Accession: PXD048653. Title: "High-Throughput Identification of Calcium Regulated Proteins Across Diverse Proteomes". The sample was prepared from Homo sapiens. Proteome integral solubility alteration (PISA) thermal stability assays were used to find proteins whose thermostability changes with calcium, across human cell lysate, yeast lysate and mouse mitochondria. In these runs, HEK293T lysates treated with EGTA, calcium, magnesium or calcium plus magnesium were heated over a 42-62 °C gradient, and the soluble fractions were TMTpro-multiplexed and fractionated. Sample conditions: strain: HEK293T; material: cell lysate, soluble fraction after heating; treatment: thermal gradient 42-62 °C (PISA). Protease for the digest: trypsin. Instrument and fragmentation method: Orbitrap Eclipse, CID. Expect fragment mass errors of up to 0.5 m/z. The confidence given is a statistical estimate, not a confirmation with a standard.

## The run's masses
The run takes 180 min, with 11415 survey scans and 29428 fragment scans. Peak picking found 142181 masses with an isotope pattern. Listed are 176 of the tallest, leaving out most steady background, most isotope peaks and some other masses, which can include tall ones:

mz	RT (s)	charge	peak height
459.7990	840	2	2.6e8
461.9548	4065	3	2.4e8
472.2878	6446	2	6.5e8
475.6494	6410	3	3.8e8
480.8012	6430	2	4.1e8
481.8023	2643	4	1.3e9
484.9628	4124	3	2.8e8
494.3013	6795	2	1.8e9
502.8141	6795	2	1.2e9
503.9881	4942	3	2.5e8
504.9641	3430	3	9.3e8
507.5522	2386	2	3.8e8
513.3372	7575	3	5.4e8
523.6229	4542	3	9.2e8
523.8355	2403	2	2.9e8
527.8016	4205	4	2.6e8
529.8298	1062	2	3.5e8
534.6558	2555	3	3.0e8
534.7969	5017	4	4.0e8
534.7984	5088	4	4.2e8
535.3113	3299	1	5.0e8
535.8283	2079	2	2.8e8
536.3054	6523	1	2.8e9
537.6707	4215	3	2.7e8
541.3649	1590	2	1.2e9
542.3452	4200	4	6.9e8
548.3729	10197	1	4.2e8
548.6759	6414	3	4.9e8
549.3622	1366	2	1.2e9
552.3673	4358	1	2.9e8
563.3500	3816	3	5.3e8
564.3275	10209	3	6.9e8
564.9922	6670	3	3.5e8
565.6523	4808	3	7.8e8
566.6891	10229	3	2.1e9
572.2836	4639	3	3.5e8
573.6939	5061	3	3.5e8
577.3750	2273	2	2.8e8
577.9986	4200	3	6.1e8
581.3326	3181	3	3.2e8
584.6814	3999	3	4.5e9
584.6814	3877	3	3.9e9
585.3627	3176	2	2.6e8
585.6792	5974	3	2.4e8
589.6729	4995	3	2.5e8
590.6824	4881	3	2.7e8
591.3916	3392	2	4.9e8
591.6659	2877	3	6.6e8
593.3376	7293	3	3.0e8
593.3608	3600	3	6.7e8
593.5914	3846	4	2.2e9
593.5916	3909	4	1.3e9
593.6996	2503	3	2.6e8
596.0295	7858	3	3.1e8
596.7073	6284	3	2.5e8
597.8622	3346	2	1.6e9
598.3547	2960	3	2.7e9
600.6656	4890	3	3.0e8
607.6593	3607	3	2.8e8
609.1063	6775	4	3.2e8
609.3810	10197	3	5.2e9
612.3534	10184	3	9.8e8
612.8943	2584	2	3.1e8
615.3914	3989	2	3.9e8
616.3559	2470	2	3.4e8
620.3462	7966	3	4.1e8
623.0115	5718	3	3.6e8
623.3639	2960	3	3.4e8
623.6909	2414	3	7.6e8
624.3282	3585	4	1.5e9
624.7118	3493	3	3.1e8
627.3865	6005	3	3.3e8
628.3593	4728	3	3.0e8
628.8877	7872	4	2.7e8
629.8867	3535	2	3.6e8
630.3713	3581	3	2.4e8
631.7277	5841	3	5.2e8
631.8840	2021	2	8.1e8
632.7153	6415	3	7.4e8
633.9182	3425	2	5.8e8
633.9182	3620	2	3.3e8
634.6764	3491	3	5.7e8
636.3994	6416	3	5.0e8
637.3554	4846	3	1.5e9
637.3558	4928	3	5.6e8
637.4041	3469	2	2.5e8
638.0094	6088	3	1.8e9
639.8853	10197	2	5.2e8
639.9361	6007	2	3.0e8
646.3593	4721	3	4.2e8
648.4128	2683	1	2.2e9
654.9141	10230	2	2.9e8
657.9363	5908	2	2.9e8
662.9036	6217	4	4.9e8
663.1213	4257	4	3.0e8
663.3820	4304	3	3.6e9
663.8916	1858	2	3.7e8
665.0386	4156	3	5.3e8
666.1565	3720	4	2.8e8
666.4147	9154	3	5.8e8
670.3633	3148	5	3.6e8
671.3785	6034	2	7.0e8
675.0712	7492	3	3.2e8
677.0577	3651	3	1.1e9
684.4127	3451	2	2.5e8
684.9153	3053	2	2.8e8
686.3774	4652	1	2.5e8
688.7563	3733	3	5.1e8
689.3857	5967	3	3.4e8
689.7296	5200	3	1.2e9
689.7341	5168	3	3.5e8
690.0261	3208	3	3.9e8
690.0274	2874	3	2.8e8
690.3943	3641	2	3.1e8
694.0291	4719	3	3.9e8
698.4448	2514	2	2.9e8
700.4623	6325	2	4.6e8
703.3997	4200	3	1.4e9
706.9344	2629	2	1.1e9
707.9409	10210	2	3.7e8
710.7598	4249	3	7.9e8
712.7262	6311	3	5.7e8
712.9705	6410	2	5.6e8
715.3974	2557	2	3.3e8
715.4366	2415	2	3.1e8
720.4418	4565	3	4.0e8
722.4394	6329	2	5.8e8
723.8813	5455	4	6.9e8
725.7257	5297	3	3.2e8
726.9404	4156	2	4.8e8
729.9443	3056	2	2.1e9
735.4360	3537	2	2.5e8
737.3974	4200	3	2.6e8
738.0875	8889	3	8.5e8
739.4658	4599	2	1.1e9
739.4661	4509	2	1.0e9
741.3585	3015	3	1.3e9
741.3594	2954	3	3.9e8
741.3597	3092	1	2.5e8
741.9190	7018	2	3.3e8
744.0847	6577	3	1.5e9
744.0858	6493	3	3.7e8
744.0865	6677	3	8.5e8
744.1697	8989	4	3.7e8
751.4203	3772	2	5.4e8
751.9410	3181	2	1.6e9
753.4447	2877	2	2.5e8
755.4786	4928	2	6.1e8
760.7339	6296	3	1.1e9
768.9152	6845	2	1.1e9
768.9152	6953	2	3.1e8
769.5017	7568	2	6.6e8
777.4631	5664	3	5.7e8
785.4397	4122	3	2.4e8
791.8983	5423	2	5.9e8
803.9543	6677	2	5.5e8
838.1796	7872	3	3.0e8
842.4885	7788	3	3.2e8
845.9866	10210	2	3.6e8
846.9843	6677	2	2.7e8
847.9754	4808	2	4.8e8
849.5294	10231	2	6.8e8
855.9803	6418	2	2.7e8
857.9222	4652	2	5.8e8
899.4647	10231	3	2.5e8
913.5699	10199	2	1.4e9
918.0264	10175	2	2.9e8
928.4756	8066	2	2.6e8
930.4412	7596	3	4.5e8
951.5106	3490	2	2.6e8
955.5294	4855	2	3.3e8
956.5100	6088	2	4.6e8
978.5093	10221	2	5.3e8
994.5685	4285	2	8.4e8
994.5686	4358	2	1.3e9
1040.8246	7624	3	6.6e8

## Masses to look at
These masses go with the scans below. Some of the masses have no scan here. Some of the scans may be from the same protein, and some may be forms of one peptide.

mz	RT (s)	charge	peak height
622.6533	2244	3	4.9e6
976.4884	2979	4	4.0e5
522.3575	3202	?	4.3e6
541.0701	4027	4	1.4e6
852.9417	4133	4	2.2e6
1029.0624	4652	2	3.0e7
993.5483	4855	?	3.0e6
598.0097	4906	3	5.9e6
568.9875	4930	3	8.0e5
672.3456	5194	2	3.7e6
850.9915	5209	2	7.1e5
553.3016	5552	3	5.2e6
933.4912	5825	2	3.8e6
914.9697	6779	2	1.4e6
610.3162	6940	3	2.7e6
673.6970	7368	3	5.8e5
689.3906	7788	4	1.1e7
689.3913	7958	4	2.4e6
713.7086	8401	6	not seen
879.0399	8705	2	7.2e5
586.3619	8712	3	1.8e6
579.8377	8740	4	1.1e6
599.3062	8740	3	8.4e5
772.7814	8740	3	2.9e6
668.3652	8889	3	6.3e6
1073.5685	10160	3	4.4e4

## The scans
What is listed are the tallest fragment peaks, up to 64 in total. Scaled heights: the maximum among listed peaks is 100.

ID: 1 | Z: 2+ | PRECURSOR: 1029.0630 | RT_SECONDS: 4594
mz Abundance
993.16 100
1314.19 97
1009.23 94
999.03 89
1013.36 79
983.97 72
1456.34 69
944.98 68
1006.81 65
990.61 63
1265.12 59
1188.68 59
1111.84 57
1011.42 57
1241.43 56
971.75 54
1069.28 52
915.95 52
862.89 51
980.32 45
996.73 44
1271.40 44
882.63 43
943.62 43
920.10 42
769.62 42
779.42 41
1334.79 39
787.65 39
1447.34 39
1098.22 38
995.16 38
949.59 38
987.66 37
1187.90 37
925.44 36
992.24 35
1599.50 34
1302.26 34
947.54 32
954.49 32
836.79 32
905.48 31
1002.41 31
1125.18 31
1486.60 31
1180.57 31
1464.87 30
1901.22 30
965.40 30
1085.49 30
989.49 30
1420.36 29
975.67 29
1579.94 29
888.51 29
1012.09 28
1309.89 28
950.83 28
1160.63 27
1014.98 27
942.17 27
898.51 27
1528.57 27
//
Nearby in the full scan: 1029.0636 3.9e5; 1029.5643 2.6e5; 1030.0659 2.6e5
Hits: unidentified

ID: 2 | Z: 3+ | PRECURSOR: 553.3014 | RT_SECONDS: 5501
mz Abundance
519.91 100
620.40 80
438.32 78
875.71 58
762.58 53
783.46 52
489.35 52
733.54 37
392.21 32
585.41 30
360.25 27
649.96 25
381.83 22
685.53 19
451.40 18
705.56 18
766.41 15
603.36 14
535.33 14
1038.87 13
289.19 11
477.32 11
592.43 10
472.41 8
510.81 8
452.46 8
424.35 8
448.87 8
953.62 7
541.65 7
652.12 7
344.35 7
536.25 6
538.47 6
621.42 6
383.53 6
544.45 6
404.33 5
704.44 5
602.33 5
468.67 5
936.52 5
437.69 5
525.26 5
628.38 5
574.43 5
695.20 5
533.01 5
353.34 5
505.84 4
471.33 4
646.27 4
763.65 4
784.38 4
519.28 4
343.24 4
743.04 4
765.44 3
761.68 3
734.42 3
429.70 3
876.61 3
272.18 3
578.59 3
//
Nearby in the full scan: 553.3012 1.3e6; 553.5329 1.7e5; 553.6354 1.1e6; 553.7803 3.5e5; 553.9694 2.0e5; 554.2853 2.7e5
Hits: {"(tmtpro)-VSTLGLYMEANR": "99%"}
Marked peaks:
y2	289.19
y3	360.25
y4	489.35
y5	620.40
y6	783.46
y6 2+	392.21
y7 2+	448.87
y8	953.62
y8 2+	477.32
b1	404.33
b3	592.43
b4	705.56
b5	762.58
b5 2+	381.83
b6	875.71
b6 2+	438.32
b7 2+	519.91
b8 2+	585.41
b9 2+	649.96
b10 2+	685.53
y3-NH3	343.24
y4-H2O	471.33
y4-NH3	472.41
y5-H2O	602.33
y5-NH3	603.36
y6-H2O	765.44
y6-NH3	766.41
y8-NH3	936.52
b3-H2O	574.43
b11-H2O 2+	733.54
y5 isotope	621.42
b5 isotope	763.65
y6 isotope	784.38
b6 isotope	876.61

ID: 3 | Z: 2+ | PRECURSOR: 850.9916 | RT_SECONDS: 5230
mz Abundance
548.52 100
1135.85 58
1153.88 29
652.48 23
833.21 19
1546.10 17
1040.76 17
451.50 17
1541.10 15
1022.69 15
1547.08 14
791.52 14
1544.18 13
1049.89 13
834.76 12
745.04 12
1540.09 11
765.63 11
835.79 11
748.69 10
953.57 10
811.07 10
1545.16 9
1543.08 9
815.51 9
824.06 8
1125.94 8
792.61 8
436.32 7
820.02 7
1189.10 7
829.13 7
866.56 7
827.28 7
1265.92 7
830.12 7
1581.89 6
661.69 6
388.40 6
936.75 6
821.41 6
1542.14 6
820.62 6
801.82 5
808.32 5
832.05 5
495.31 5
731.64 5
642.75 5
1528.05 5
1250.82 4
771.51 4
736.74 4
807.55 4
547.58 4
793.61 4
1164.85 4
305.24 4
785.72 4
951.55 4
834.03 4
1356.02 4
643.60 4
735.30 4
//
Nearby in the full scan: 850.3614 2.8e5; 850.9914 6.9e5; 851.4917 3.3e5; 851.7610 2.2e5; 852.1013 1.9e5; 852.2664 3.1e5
Hits: {"(tmtpro)-MTDLTSSIPK(tmtpro)": "99%"}
Marked peaks:
y1	451.50
y2	548.52
y3	661.69
y4	748.69
y6	936.75
y7	1049.89
y8	1164.85
y9	1265.92
b1	436.32
b3	652.48
b4	765.63
b5	866.56
b6	953.57
b7	1040.76
b8	1153.88
b9	1250.82
y4-NH3	731.64
b7-H2O	1022.69
b8-H2O	1135.85

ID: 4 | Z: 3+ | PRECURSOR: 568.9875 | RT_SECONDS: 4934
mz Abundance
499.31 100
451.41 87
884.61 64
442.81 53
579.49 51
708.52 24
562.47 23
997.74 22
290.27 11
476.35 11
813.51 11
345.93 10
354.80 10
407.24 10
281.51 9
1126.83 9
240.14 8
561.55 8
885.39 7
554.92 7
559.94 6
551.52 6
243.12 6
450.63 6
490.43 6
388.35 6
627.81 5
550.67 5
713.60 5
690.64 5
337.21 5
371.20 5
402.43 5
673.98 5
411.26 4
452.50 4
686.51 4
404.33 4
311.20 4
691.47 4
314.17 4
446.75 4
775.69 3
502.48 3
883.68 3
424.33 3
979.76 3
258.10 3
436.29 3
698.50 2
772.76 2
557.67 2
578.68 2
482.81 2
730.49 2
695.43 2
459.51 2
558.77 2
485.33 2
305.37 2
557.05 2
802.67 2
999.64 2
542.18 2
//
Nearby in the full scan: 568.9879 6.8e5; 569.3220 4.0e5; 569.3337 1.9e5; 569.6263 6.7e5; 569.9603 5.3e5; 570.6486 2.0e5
Hits: {"(tmtpro)-VM(ox)FDALEQK(tmtpro)": "99%"}
Marked peaks:
y1	451.41
y2	579.49
y2 2+	290.27
y3	708.52
y3 2+	354.80
b1	404.33
b2	551.52
b3	698.50
b4	813.51
b4 2+	407.24
b5	884.61
b5 2+	442.81
b6	997.74
b6 2+	499.31
b7	1126.83
y2-H2O	561.55
y2-NH3	562.47
b6-H2O 2+	490.43
b7-H2O 2+	554.92
y1 isotope	452.50

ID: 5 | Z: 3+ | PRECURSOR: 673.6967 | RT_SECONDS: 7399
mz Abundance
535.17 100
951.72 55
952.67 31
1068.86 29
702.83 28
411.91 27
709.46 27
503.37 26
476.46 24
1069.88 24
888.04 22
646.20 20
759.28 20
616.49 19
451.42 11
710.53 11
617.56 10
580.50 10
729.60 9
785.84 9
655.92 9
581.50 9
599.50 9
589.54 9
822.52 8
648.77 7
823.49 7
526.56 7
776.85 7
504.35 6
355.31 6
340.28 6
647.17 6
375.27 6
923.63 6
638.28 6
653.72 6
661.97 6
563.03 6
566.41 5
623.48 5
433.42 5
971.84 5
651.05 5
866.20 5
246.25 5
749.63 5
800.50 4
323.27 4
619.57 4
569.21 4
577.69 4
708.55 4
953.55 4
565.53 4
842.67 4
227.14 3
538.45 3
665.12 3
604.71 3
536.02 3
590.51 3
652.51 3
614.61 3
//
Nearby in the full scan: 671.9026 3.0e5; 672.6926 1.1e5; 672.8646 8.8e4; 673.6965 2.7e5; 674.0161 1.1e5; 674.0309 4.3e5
Hits: {"(tmtpro)-GAM(ox)ELEPELLLQEAR": "99%"}
Marked peaks:
y2	246.25
y3	375.27
y4	503.37
y5	616.49
y6	729.60
y7	842.67
y8	971.84
y9	1068.86
y9 2+	535.17
y11 2+	655.92
b2	433.42
b4	709.46
b5	822.52
b5 2+	411.91
b6	951.72
b6 2+	476.46
b8 2+	589.54
b9 2+	646.20
b10 2+	702.83
b11 2+	759.28
b3 or b8-H2O 2+	580.50
y10 2+ or y5-NH3	599.50
y4 isotope	504.35
b4 isotope	710.53
b6 isotope	952.67
y9 isotope	1069.88

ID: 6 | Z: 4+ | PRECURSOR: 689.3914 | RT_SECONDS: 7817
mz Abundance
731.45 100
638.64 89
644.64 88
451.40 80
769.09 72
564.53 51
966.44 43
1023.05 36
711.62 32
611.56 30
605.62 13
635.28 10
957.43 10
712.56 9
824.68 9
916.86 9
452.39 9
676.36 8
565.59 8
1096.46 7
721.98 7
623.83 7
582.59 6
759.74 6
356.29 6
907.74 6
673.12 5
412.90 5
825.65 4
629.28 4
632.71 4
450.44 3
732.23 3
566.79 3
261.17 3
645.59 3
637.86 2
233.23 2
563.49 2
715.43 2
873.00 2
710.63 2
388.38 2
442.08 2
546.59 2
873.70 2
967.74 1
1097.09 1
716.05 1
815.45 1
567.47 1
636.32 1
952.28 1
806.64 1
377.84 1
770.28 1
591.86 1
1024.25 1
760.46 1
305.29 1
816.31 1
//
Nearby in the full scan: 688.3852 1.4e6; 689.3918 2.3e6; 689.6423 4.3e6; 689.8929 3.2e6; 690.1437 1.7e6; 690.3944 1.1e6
Hits: {"(tmtpro)-AQIHQFREDSLDSVLFLK(tmtpro)": "99%"}
Marked peaks:
y1	451.40
y2	564.53
y3	711.62
y4	824.68
y4 2+	412.90
y7 2+	563.49
b9 2+	715.43
b12 2+	873.00
b13 2+	916.86
b13 3+	611.56
b14 2+	966.44
b14 3+	644.64
b16 2+	1096.46
b16 3+	731.45
b17 3+	769.09
b13-H2O 2+	907.74
b13-H2O 3+	605.62
b14-H2O 2+	957.43
b15-H2O 3+	676.36
y1 isotope	452.39
y2 isotope	565.59
y3 isotope	712.56
y4 isotope	825.65

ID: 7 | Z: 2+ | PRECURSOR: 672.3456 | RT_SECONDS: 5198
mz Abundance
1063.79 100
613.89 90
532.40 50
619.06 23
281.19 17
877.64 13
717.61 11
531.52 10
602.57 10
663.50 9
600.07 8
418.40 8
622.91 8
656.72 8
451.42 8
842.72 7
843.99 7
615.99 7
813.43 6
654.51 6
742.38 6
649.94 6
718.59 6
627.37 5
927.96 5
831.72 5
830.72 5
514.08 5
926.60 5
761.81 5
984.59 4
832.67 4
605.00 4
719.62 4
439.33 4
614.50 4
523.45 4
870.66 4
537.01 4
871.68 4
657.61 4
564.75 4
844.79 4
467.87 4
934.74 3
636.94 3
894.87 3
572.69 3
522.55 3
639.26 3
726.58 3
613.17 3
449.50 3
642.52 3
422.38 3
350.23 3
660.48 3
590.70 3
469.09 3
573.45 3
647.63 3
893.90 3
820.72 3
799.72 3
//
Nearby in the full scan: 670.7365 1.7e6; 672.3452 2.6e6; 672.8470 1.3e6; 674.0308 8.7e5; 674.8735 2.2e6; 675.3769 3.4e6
Hits: {"(tmtpro)-IIADC(cam)GEYV": "99%"}
Marked peaks:
y2	281.19
y5	627.37
y6	742.38
y7	813.43
y8	926.60
b1	418.40
b2	531.52
b3	602.57
b4	717.61
b5	877.64
b6	934.74
b7	1063.79
precursor-H2O 2+	663.50
b4 isotope	718.59

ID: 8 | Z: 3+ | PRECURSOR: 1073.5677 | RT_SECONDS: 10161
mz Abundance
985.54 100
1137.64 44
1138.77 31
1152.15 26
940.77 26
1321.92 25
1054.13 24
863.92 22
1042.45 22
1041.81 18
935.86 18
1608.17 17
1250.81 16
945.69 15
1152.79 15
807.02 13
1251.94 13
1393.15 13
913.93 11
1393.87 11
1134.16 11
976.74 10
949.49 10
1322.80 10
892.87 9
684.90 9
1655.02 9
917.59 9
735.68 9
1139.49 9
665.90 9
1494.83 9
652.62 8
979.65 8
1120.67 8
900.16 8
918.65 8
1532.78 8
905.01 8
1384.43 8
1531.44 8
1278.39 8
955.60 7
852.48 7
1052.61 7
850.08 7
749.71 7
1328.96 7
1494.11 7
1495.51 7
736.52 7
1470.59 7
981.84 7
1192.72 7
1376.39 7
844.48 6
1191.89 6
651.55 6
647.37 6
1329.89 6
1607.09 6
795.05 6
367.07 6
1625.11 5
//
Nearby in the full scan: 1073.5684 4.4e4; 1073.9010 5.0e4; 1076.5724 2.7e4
Hits: {"(tmtpro)-LSFPADGAEHGLLLTAALPTDAGVYVC(cam)R": "90%"}
Marked peaks:
y10	1137.64
y11	1250.81
y12	1321.92
y14	1494.11
y15	1607.09
y18 2+	945.69
b3	652.62
b4	749.71
b6	935.86
b9	1192.72
b13 2+	807.02
b14 2+	863.92
b17 2+	985.54
b18 2+	1041.81
y6-H2O	735.68
y10-NH3	1120.67
b16-H2O 2+	940.77
b25-H2O 2+	1384.43
y10 isotope	1138.77
y11 isotope	1251.94
y12 isotope	1322.80

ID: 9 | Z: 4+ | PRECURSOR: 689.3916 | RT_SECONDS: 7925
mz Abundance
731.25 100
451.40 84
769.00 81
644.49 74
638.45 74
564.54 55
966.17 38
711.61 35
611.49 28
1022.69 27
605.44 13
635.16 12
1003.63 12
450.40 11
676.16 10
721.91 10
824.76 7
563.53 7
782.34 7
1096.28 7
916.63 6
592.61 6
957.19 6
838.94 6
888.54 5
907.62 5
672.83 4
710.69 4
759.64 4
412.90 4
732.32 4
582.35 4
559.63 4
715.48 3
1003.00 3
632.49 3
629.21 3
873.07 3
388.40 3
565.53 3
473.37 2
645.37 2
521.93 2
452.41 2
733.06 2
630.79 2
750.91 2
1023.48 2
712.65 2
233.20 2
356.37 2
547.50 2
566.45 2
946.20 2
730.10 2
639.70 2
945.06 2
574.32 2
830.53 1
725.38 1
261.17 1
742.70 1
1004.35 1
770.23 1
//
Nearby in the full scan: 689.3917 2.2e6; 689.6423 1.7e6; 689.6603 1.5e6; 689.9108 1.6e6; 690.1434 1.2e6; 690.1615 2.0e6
The same precursor as scan 6, but 2 min later. The peaks in common include that scan's b16 3+, b17 3+, y1, y2, y3, y4, y4 2+ and y7 2+.
Hits: {"(tmtpro)-AQIHQFREDSLDSVLFLK(tmtpro)": "99%"}
Marked peaks:
y1	451.40
y2	564.54
y3	711.61
y4	824.76
y4 2+	412.90
y7 2+	563.53
b9 2+	715.48
b12 2+	873.07
b13 2+	916.63
b13 3+	611.49
b14 2+	966.17
b14 3+	644.49
b15 2+	1022.69
b16 2+	1096.28
b16 3+	731.25
b17 3+	769.00
y1 isotope	452.41
y2 isotope	565.53
y3 isotope	712.65

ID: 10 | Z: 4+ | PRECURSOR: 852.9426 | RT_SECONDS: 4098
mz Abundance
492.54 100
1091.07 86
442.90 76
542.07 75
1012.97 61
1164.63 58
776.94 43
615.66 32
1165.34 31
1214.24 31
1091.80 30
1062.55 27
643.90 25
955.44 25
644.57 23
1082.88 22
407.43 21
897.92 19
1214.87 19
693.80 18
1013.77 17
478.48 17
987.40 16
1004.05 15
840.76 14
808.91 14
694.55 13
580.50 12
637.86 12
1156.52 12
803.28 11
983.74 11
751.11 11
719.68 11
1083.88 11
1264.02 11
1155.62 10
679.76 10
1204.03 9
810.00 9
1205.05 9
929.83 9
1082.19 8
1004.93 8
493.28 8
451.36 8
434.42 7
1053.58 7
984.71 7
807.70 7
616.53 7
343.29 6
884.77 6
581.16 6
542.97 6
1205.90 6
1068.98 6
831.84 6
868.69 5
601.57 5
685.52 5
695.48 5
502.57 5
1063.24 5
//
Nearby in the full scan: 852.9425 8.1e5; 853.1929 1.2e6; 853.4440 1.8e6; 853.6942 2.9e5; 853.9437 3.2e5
Hits: {"(tmtpro)-HQDQAVVFGVDDNQDYNRPVINEK(tmtpro)": "99%"}
Marked peaks:
y1	451.36
y4	807.70
y6 2+	502.57
y11 2+	840.76
y12 2+	897.92
y14 2+	1012.97
b3	685.52
b3 2+	343.29
b4 2+	407.43
b5 2+	442.90
b6 2+	492.54
b7 2+	542.07
b8 2+	615.66
b9 2+	643.90
b11 2+	751.11
b14 2+	929.83
b18 2+	1204.03
y2 or y7 2+	580.50
y13 2+ or a6	955.44

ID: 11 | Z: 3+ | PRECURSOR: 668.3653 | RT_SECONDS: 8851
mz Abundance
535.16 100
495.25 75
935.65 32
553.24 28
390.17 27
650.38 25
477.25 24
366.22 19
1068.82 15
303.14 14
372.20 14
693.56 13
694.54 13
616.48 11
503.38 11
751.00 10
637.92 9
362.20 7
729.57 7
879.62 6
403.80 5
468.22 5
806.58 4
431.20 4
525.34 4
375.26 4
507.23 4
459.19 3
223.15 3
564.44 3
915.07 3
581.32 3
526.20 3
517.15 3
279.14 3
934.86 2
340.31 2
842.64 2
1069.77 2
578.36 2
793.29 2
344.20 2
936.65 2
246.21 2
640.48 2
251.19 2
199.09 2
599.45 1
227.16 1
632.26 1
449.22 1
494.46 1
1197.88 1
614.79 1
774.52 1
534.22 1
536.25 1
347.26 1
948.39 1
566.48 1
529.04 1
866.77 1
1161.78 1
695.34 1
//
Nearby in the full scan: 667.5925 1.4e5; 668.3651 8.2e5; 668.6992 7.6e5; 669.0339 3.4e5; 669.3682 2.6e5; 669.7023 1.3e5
Compared with scan 5, this peptide measures about 15.99 Da lighter. The peaks in common include scan 5's y3, y4, y5, y6, y7, y9 and y9 2+. Shifted by that mass, divided by the ion's charge: that scan's b4 to 693.56, b5 to 806.58, b6 to 935.65, b8 2+ to 581.32, b9 2+ to 637.92.
Hits: {"(tmtpro)-GAMELEPELLLQEAR": "99%"}
Marked peaks:
y3	375.26
y4	503.38
y5	616.48
y6	729.57
y7	842.64
y9	1068.82
y9 2+	535.16
b3	564.44
b4	693.56
b5	806.58
b6	935.65
b7 2+	517.15
b8 2+	581.32
b9 2+	637.92
b11 2+	751.00
b13 2+	879.62
b14 2+	915.07
b6 isotope	936.65
y9 isotope	1069.77

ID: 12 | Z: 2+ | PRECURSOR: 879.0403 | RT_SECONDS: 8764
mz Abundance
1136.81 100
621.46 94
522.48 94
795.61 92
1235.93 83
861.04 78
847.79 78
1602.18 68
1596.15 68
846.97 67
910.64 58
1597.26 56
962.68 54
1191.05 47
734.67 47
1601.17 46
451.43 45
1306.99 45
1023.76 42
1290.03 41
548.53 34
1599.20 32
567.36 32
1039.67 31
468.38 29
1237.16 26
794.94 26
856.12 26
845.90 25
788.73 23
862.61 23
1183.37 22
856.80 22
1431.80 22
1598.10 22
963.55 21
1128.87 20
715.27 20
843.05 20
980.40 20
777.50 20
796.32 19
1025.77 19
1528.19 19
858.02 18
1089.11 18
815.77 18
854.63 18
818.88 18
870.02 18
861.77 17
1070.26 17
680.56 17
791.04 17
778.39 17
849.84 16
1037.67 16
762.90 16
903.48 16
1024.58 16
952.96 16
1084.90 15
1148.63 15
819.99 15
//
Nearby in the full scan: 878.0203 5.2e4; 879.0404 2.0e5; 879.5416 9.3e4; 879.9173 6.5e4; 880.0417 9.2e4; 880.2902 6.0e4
Hits: {"(tmtpro)-YVLDDLIVAK(tmtpro)": "99%"}
Marked peaks:
y1	451.43
y2	522.48
y3	621.46
y4	734.67
y5	847.79
y6	962.68
y8	1191.05
y9	1290.03
b1	468.38
b2	567.36
b3	680.56
b4	795.61
b5	910.64
b6	1023.76
b7	1136.81
b8	1235.93
b9	1306.99
b4-H2O	777.50
precursor-H2O 2+	870.02
y6 isotope	963.55
b6 isotope	1024.58

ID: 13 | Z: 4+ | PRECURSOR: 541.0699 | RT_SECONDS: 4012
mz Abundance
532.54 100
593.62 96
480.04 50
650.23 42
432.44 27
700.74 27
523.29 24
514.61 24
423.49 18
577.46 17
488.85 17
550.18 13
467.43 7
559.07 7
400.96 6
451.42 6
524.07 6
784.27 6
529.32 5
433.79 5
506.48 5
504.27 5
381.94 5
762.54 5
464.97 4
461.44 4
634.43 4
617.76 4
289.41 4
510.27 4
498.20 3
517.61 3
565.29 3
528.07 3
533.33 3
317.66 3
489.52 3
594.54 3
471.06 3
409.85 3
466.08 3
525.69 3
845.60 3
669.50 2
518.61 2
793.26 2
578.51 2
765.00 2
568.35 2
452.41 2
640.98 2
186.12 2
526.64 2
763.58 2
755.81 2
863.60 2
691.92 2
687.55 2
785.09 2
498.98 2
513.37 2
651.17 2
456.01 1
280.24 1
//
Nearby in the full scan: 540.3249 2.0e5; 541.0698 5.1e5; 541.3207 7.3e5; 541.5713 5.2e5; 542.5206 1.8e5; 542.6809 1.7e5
Hits: {"(tmtpro)-NSAGQTLSAVQLHVK(tmtpro)": "99%"}
Marked peaks:
y1	451.42
y6 2+	514.61
y7 2+	550.18
y8 2+	593.62
y9 2+	650.23
y10 2+	700.74
y12 2+	793.26
b2	506.48
b3	577.46
b4	634.43
b5	762.54
b6 2+	432.44
b7 2+	488.85
b8 2+	532.54
y3-H2O	669.50
b6-H2O	845.60
b7-H2O 2+	480.04
y12-H2O 3+ or b8-H2O 2+	523.29
y1 isotope	452.41
b3 isotope	578.51
b5 isotope	763.58

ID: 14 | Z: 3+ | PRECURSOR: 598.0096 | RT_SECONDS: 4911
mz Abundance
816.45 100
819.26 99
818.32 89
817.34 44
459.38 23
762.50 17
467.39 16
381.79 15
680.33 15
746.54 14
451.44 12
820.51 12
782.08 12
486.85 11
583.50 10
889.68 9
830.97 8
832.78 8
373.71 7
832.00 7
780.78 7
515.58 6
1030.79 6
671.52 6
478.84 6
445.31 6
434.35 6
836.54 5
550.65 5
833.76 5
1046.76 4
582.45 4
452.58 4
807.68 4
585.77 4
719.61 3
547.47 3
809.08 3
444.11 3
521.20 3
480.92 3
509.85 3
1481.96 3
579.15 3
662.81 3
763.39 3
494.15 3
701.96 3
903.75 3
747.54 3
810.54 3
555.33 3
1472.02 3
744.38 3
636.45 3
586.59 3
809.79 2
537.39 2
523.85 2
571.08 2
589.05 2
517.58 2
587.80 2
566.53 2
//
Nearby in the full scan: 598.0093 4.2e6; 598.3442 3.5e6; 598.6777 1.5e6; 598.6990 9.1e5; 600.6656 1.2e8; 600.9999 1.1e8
Hits: none found

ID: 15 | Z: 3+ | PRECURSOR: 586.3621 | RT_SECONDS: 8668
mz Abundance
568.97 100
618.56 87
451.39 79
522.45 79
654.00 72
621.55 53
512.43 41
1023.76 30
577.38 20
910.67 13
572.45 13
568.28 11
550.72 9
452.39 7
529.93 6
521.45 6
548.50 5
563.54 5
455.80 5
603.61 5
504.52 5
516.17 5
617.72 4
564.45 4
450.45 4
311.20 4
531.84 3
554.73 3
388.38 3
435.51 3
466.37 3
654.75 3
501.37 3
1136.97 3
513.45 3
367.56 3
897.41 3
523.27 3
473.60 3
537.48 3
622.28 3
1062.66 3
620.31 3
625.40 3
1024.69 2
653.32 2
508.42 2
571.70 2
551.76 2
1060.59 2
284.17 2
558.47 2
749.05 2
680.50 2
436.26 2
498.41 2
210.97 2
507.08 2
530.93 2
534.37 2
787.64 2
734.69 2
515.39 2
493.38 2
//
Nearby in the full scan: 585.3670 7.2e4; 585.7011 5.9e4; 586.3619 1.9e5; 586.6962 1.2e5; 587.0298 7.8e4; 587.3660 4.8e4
The same neutral mass as scan 12, at another charge, but 2 min earlier. The peaks in common include that scan's b3, b5, b6, y1, y2 and y3.
Hits: {"(tmtpro)-YVLDDLIVAK(tmtpro)": "99%"}
Marked peaks:
y1	451.39
y2	522.45
y3	621.55
b3	680.50
b5	910.67
b6	1023.76
b6 2+	512.43
b7 2+	568.97
b8 2+	618.56
b9 2+	654.00
y3-H2O	603.61
y1 isotope	452.39
y2 isotope	523.27
b6 isotope	1024.69

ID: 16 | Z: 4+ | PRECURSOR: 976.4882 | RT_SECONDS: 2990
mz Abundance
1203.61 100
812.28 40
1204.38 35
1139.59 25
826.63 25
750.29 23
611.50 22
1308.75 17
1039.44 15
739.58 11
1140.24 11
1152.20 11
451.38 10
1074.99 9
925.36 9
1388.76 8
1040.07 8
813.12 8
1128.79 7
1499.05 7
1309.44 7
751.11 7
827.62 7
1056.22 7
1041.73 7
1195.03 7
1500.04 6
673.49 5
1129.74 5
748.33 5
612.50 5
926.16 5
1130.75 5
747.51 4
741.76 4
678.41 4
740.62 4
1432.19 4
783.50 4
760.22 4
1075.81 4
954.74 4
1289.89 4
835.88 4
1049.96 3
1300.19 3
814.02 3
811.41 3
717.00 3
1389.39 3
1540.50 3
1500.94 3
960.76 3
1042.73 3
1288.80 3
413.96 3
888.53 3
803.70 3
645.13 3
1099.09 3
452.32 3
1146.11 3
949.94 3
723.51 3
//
Hits: {"(tmtpro)-STANGPDK(tmtpro)NEPEVEAEQPLC(cam)SSQSQC(cam)K(tmtpro)": "99%"}
Marked peaks:
y1	451.38
y2	611.50
y3	739.58
y4	826.63
y4 2+	413.96
y5	954.74
y6	1041.73
y7	1128.79
y8	1288.80
y10 2+	750.29
b10 2+	812.28
b12 2+	925.36
b14 2+	1039.44
b15 2+	1074.99
b17 2+	1203.61
y1 isotope	452.32
y2 isotope	612.50
y3 isotope	740.62
y4 isotope	827.62
y6 isotope	1042.73
y7 isotope	1129.74

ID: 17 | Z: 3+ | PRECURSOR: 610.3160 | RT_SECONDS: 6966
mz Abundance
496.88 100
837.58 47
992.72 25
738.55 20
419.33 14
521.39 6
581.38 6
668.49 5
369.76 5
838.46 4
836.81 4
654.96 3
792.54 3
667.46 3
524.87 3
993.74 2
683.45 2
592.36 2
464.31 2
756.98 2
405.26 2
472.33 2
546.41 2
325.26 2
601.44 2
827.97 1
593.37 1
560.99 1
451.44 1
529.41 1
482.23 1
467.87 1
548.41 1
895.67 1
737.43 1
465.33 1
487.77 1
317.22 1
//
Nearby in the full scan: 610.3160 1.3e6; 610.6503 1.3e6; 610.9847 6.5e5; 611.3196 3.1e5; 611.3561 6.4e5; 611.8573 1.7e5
Hits: {"(tmtpro)-C(cam)SDAVPGGLFGFAAR": "99%"}
Marked peaks:
y4	464.31
y5	521.39
y6	668.49
y10	992.72
b3	667.46
b4	738.55
b4 2+	369.76
b5	837.58
b8 2+	524.87
b9 2+	581.38
b10 2+	654.96
b13 2+	792.54
b5 2+ or y8 2+	419.33
y10 isotope	993.74

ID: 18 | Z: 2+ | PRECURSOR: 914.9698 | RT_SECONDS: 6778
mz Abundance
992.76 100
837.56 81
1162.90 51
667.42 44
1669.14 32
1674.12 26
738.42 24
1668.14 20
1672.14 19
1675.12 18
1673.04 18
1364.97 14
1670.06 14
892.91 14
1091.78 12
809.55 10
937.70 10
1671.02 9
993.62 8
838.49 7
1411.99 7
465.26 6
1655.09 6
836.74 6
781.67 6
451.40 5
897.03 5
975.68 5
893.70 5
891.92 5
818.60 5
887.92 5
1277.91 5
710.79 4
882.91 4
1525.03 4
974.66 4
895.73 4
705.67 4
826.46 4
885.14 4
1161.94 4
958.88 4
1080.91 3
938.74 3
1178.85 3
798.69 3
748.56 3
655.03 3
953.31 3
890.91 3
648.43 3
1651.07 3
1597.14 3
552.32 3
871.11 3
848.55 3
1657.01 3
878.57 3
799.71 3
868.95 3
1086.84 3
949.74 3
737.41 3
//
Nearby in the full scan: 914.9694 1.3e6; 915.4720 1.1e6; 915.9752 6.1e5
Same neutral mass as scan 17, in a different charge state, but 3 min earlier. Recurring here: scan 17's b3, b4, b5 and y10.
Hits: {"(tmtpro)-C(cam)SDAVPGGLFGFAAR": "99%"}
Marked peaks:
y7	781.67
y9	895.73
y10	992.76
y11	1091.78
y12	1162.90
y13	1277.91
y14	1364.97
b1	465.26
b2	552.32
b3	667.42
b4	738.42
b5	837.56
b9	1161.94
b14	1655.09
y9-NH3	878.57
y10-NH3	975.68
a5	809.55
y10 isotope	993.62

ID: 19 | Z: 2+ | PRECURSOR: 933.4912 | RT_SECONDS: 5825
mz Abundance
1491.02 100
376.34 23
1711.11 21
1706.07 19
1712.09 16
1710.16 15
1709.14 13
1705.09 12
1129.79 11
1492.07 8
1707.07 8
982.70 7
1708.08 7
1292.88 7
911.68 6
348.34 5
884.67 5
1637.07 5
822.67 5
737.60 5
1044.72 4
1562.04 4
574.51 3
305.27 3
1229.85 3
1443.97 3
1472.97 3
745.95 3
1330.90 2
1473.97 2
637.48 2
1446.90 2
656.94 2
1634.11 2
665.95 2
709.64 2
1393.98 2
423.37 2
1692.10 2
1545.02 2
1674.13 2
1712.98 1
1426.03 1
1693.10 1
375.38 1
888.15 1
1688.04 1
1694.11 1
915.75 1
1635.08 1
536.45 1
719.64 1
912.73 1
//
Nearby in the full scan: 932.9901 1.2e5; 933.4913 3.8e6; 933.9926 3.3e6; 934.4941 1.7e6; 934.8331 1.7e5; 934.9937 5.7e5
Hits: {"(tmtpro)-APTYFC(cam)GQTLTFR": "90%"}
Marked peaks:
y5	637.48
y7	822.67
y8	982.70
y9	1129.79
y10	1292.88
y12	1491.02
y12 2+	745.95
b1	376.34
b3	574.51
b4	737.60
b5	884.67
b6	1044.72
b8	1229.85
b9	1330.90
b10	1443.97
b11	1545.02
b12	1692.10
y2-NH3	305.27
y12-H2O	1472.97
b4-H2O	719.64
a1	348.34
y12 isotope	1492.07
b12 isotope	1693.10

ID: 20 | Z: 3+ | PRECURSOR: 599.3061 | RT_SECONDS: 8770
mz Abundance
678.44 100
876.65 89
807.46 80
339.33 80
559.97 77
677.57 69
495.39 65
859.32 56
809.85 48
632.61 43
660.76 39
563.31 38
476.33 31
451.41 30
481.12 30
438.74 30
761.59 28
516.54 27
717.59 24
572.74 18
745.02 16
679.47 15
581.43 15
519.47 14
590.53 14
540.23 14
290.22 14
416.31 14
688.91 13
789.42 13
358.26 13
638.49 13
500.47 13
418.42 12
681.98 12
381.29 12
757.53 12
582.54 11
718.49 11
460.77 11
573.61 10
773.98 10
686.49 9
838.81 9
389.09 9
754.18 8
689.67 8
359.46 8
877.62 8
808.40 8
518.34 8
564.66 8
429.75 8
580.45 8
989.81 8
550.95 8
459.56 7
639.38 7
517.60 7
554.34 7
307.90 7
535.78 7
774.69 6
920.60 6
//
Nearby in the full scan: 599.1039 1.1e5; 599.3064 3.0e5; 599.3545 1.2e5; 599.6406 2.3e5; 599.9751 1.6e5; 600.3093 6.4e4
Hits: {"(tmtpro)-LTLEDLEDSWDR": "99%"}
Marked peaks:
y2	290.22
y3	476.33
y4	563.31
y5	678.44
y6	807.46
y7	920.60
y7 2+	460.77
y8 2+	518.34
b1	418.42
b2	519.47
b3	632.61
b4	761.59
b5	876.65
b6	989.81
b6 2+	495.39
b7 2+	559.97
b9 2+	660.76
b10 2+	754.18
b7-H2O 2+	550.95
b10-H2O 2+	745.02
y5 isotope	679.47
y6 isotope	808.40
b5 isotope	877.62

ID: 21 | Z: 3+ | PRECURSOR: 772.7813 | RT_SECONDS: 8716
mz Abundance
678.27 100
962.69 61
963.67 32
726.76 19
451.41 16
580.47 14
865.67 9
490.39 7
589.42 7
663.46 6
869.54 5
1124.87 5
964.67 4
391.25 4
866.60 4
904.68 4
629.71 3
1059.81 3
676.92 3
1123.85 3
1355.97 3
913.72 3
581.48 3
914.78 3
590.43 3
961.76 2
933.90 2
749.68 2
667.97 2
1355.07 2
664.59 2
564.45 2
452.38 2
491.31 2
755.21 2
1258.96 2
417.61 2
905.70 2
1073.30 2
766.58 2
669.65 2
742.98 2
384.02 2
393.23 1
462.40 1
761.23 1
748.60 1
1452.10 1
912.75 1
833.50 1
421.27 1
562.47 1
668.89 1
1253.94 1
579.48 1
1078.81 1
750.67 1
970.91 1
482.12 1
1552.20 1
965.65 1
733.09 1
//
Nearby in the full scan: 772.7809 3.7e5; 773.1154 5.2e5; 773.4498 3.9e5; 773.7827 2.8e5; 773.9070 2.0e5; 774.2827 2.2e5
Hits: {"(tmtpro)-C(cam)VVLGEPPPVVVWEK(tmtpro)": "99%"}
Marked peaks:
y1	451.41
y2	580.47
y4	865.67
y8 2+	629.71
y9 2+	678.27
b2	564.45
b3	663.46
b6	962.69
b7	1059.81
b10 2+	676.92
b11 2+	726.76
b10-H2O 2+	667.97
y1 isotope	452.38
y2 isotope	581.48
b3 isotope	664.59
y4 isotope	866.60
b6 isotope	963.67

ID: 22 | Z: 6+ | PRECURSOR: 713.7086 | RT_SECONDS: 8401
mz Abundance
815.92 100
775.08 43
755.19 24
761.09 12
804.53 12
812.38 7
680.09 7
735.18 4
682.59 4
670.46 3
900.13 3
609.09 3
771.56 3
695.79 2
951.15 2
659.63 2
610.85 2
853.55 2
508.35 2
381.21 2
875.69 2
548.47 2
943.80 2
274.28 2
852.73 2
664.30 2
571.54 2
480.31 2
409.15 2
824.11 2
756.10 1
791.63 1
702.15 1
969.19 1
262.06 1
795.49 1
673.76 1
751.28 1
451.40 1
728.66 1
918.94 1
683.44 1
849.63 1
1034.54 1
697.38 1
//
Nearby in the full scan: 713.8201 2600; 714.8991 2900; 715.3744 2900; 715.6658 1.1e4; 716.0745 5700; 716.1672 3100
Hits: no reliable match

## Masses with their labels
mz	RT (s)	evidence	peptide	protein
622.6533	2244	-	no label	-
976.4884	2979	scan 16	(tmtpro)-STANGPDK(tmtpro)NEPEVEAEQPLC(cam)SSQSQC(cam)K(tmtpro)	GEMIN5
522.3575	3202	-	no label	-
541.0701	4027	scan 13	(tmtpro)-NSAGQTLSAVQLHVK(tmtpro)	OBSL1
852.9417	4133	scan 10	(tmtpro)-HQDQAVVFGVDDNQDYNRPVINEK(tmtpro)	CEP170
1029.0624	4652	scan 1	no label	-
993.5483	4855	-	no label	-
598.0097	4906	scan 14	no label	-
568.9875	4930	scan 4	(tmtpro)-VM(ox)FDALEQK(tmtpro)	USP47
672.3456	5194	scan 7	(tmtpro)-IIADC(cam)GEYV	PPIE
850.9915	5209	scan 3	(tmtpro)-MTDLTSSIPK(tmtpro)	EIF2B3
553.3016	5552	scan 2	(tmtpro)-VSTLGLYMEANR	EIF2B3
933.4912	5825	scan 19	(tmtpro)-APTYFC(cam)GQTLTFR	CRLF3
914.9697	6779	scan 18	(tmtpro)-C(cam)SDAVPGGLFGFAAR	GEMIN5
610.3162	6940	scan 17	(tmtpro)-C(cam)SDAVPGGLFGFAAR	GEMIN5
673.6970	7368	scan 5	(tmtpro)-GAM(ox)ELEPELLLQEAR	CRLF3
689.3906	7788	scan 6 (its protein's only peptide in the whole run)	(tmtpro)-AQIHQFREDSLDSVLFLK(tmtpro)	CUL4B (rests on one peptide)
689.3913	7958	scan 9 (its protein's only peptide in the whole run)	(tmtpro)-AQIHQFREDSLDSVLFLK(tmtpro)	CUL4B (rests on one peptide)
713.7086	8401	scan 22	no label	-
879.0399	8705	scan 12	(tmtpro)-YVLDDLIVAK(tmtpro)	EXOC3
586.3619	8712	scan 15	(tmtpro)-YVLDDLIVAK(tmtpro)	EXOC3
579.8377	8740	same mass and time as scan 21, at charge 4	(tmtpro)-C(cam)VVLGEPPPVVVWEK(tmtpro)	OBSL1
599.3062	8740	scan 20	(tmtpro)-LTLEDLEDSWDR	PRPF8
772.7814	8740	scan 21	(tmtpro)-C(cam)VVLGEPPPVVVWEK(tmtpro)	OBSL1
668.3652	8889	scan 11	(tmtpro)-GAMELEPELLLQEAR	CRLF3
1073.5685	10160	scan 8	(tmtpro)-LSFPADGAEHGLLLTAALPTDAGVYVC(cam)R	OBSL1

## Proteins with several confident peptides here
- Scans 2 and 3: 2 peptides of Translation initiation factor eIF2B subunit gamma (EIF2B3, Q9NR50). These scans cover residues 16-25 and 313-324 of its 452 residues.
- Scans 5, 11 and 19: 2 peptides of Cytokine receptor-like factor 3 (CRLF3, Q8IUI8). These scans cover residues 3-17 and 308-320 of its 442 residues.
- Scans 8, 13 and 21: 3 peptides of Obscurin-like protein 1 (OBSL1, O75147). These scans cover residues 33-47, 58-85 and 323-337 of its 1896 residues.
- Scans 16, 17 and 18: 2 peptides of Gem-associated protein 5 (GEMIN5, Q8TEQ6). These scans cover residues 19-33 and 1396-1422 of its 1508 residues.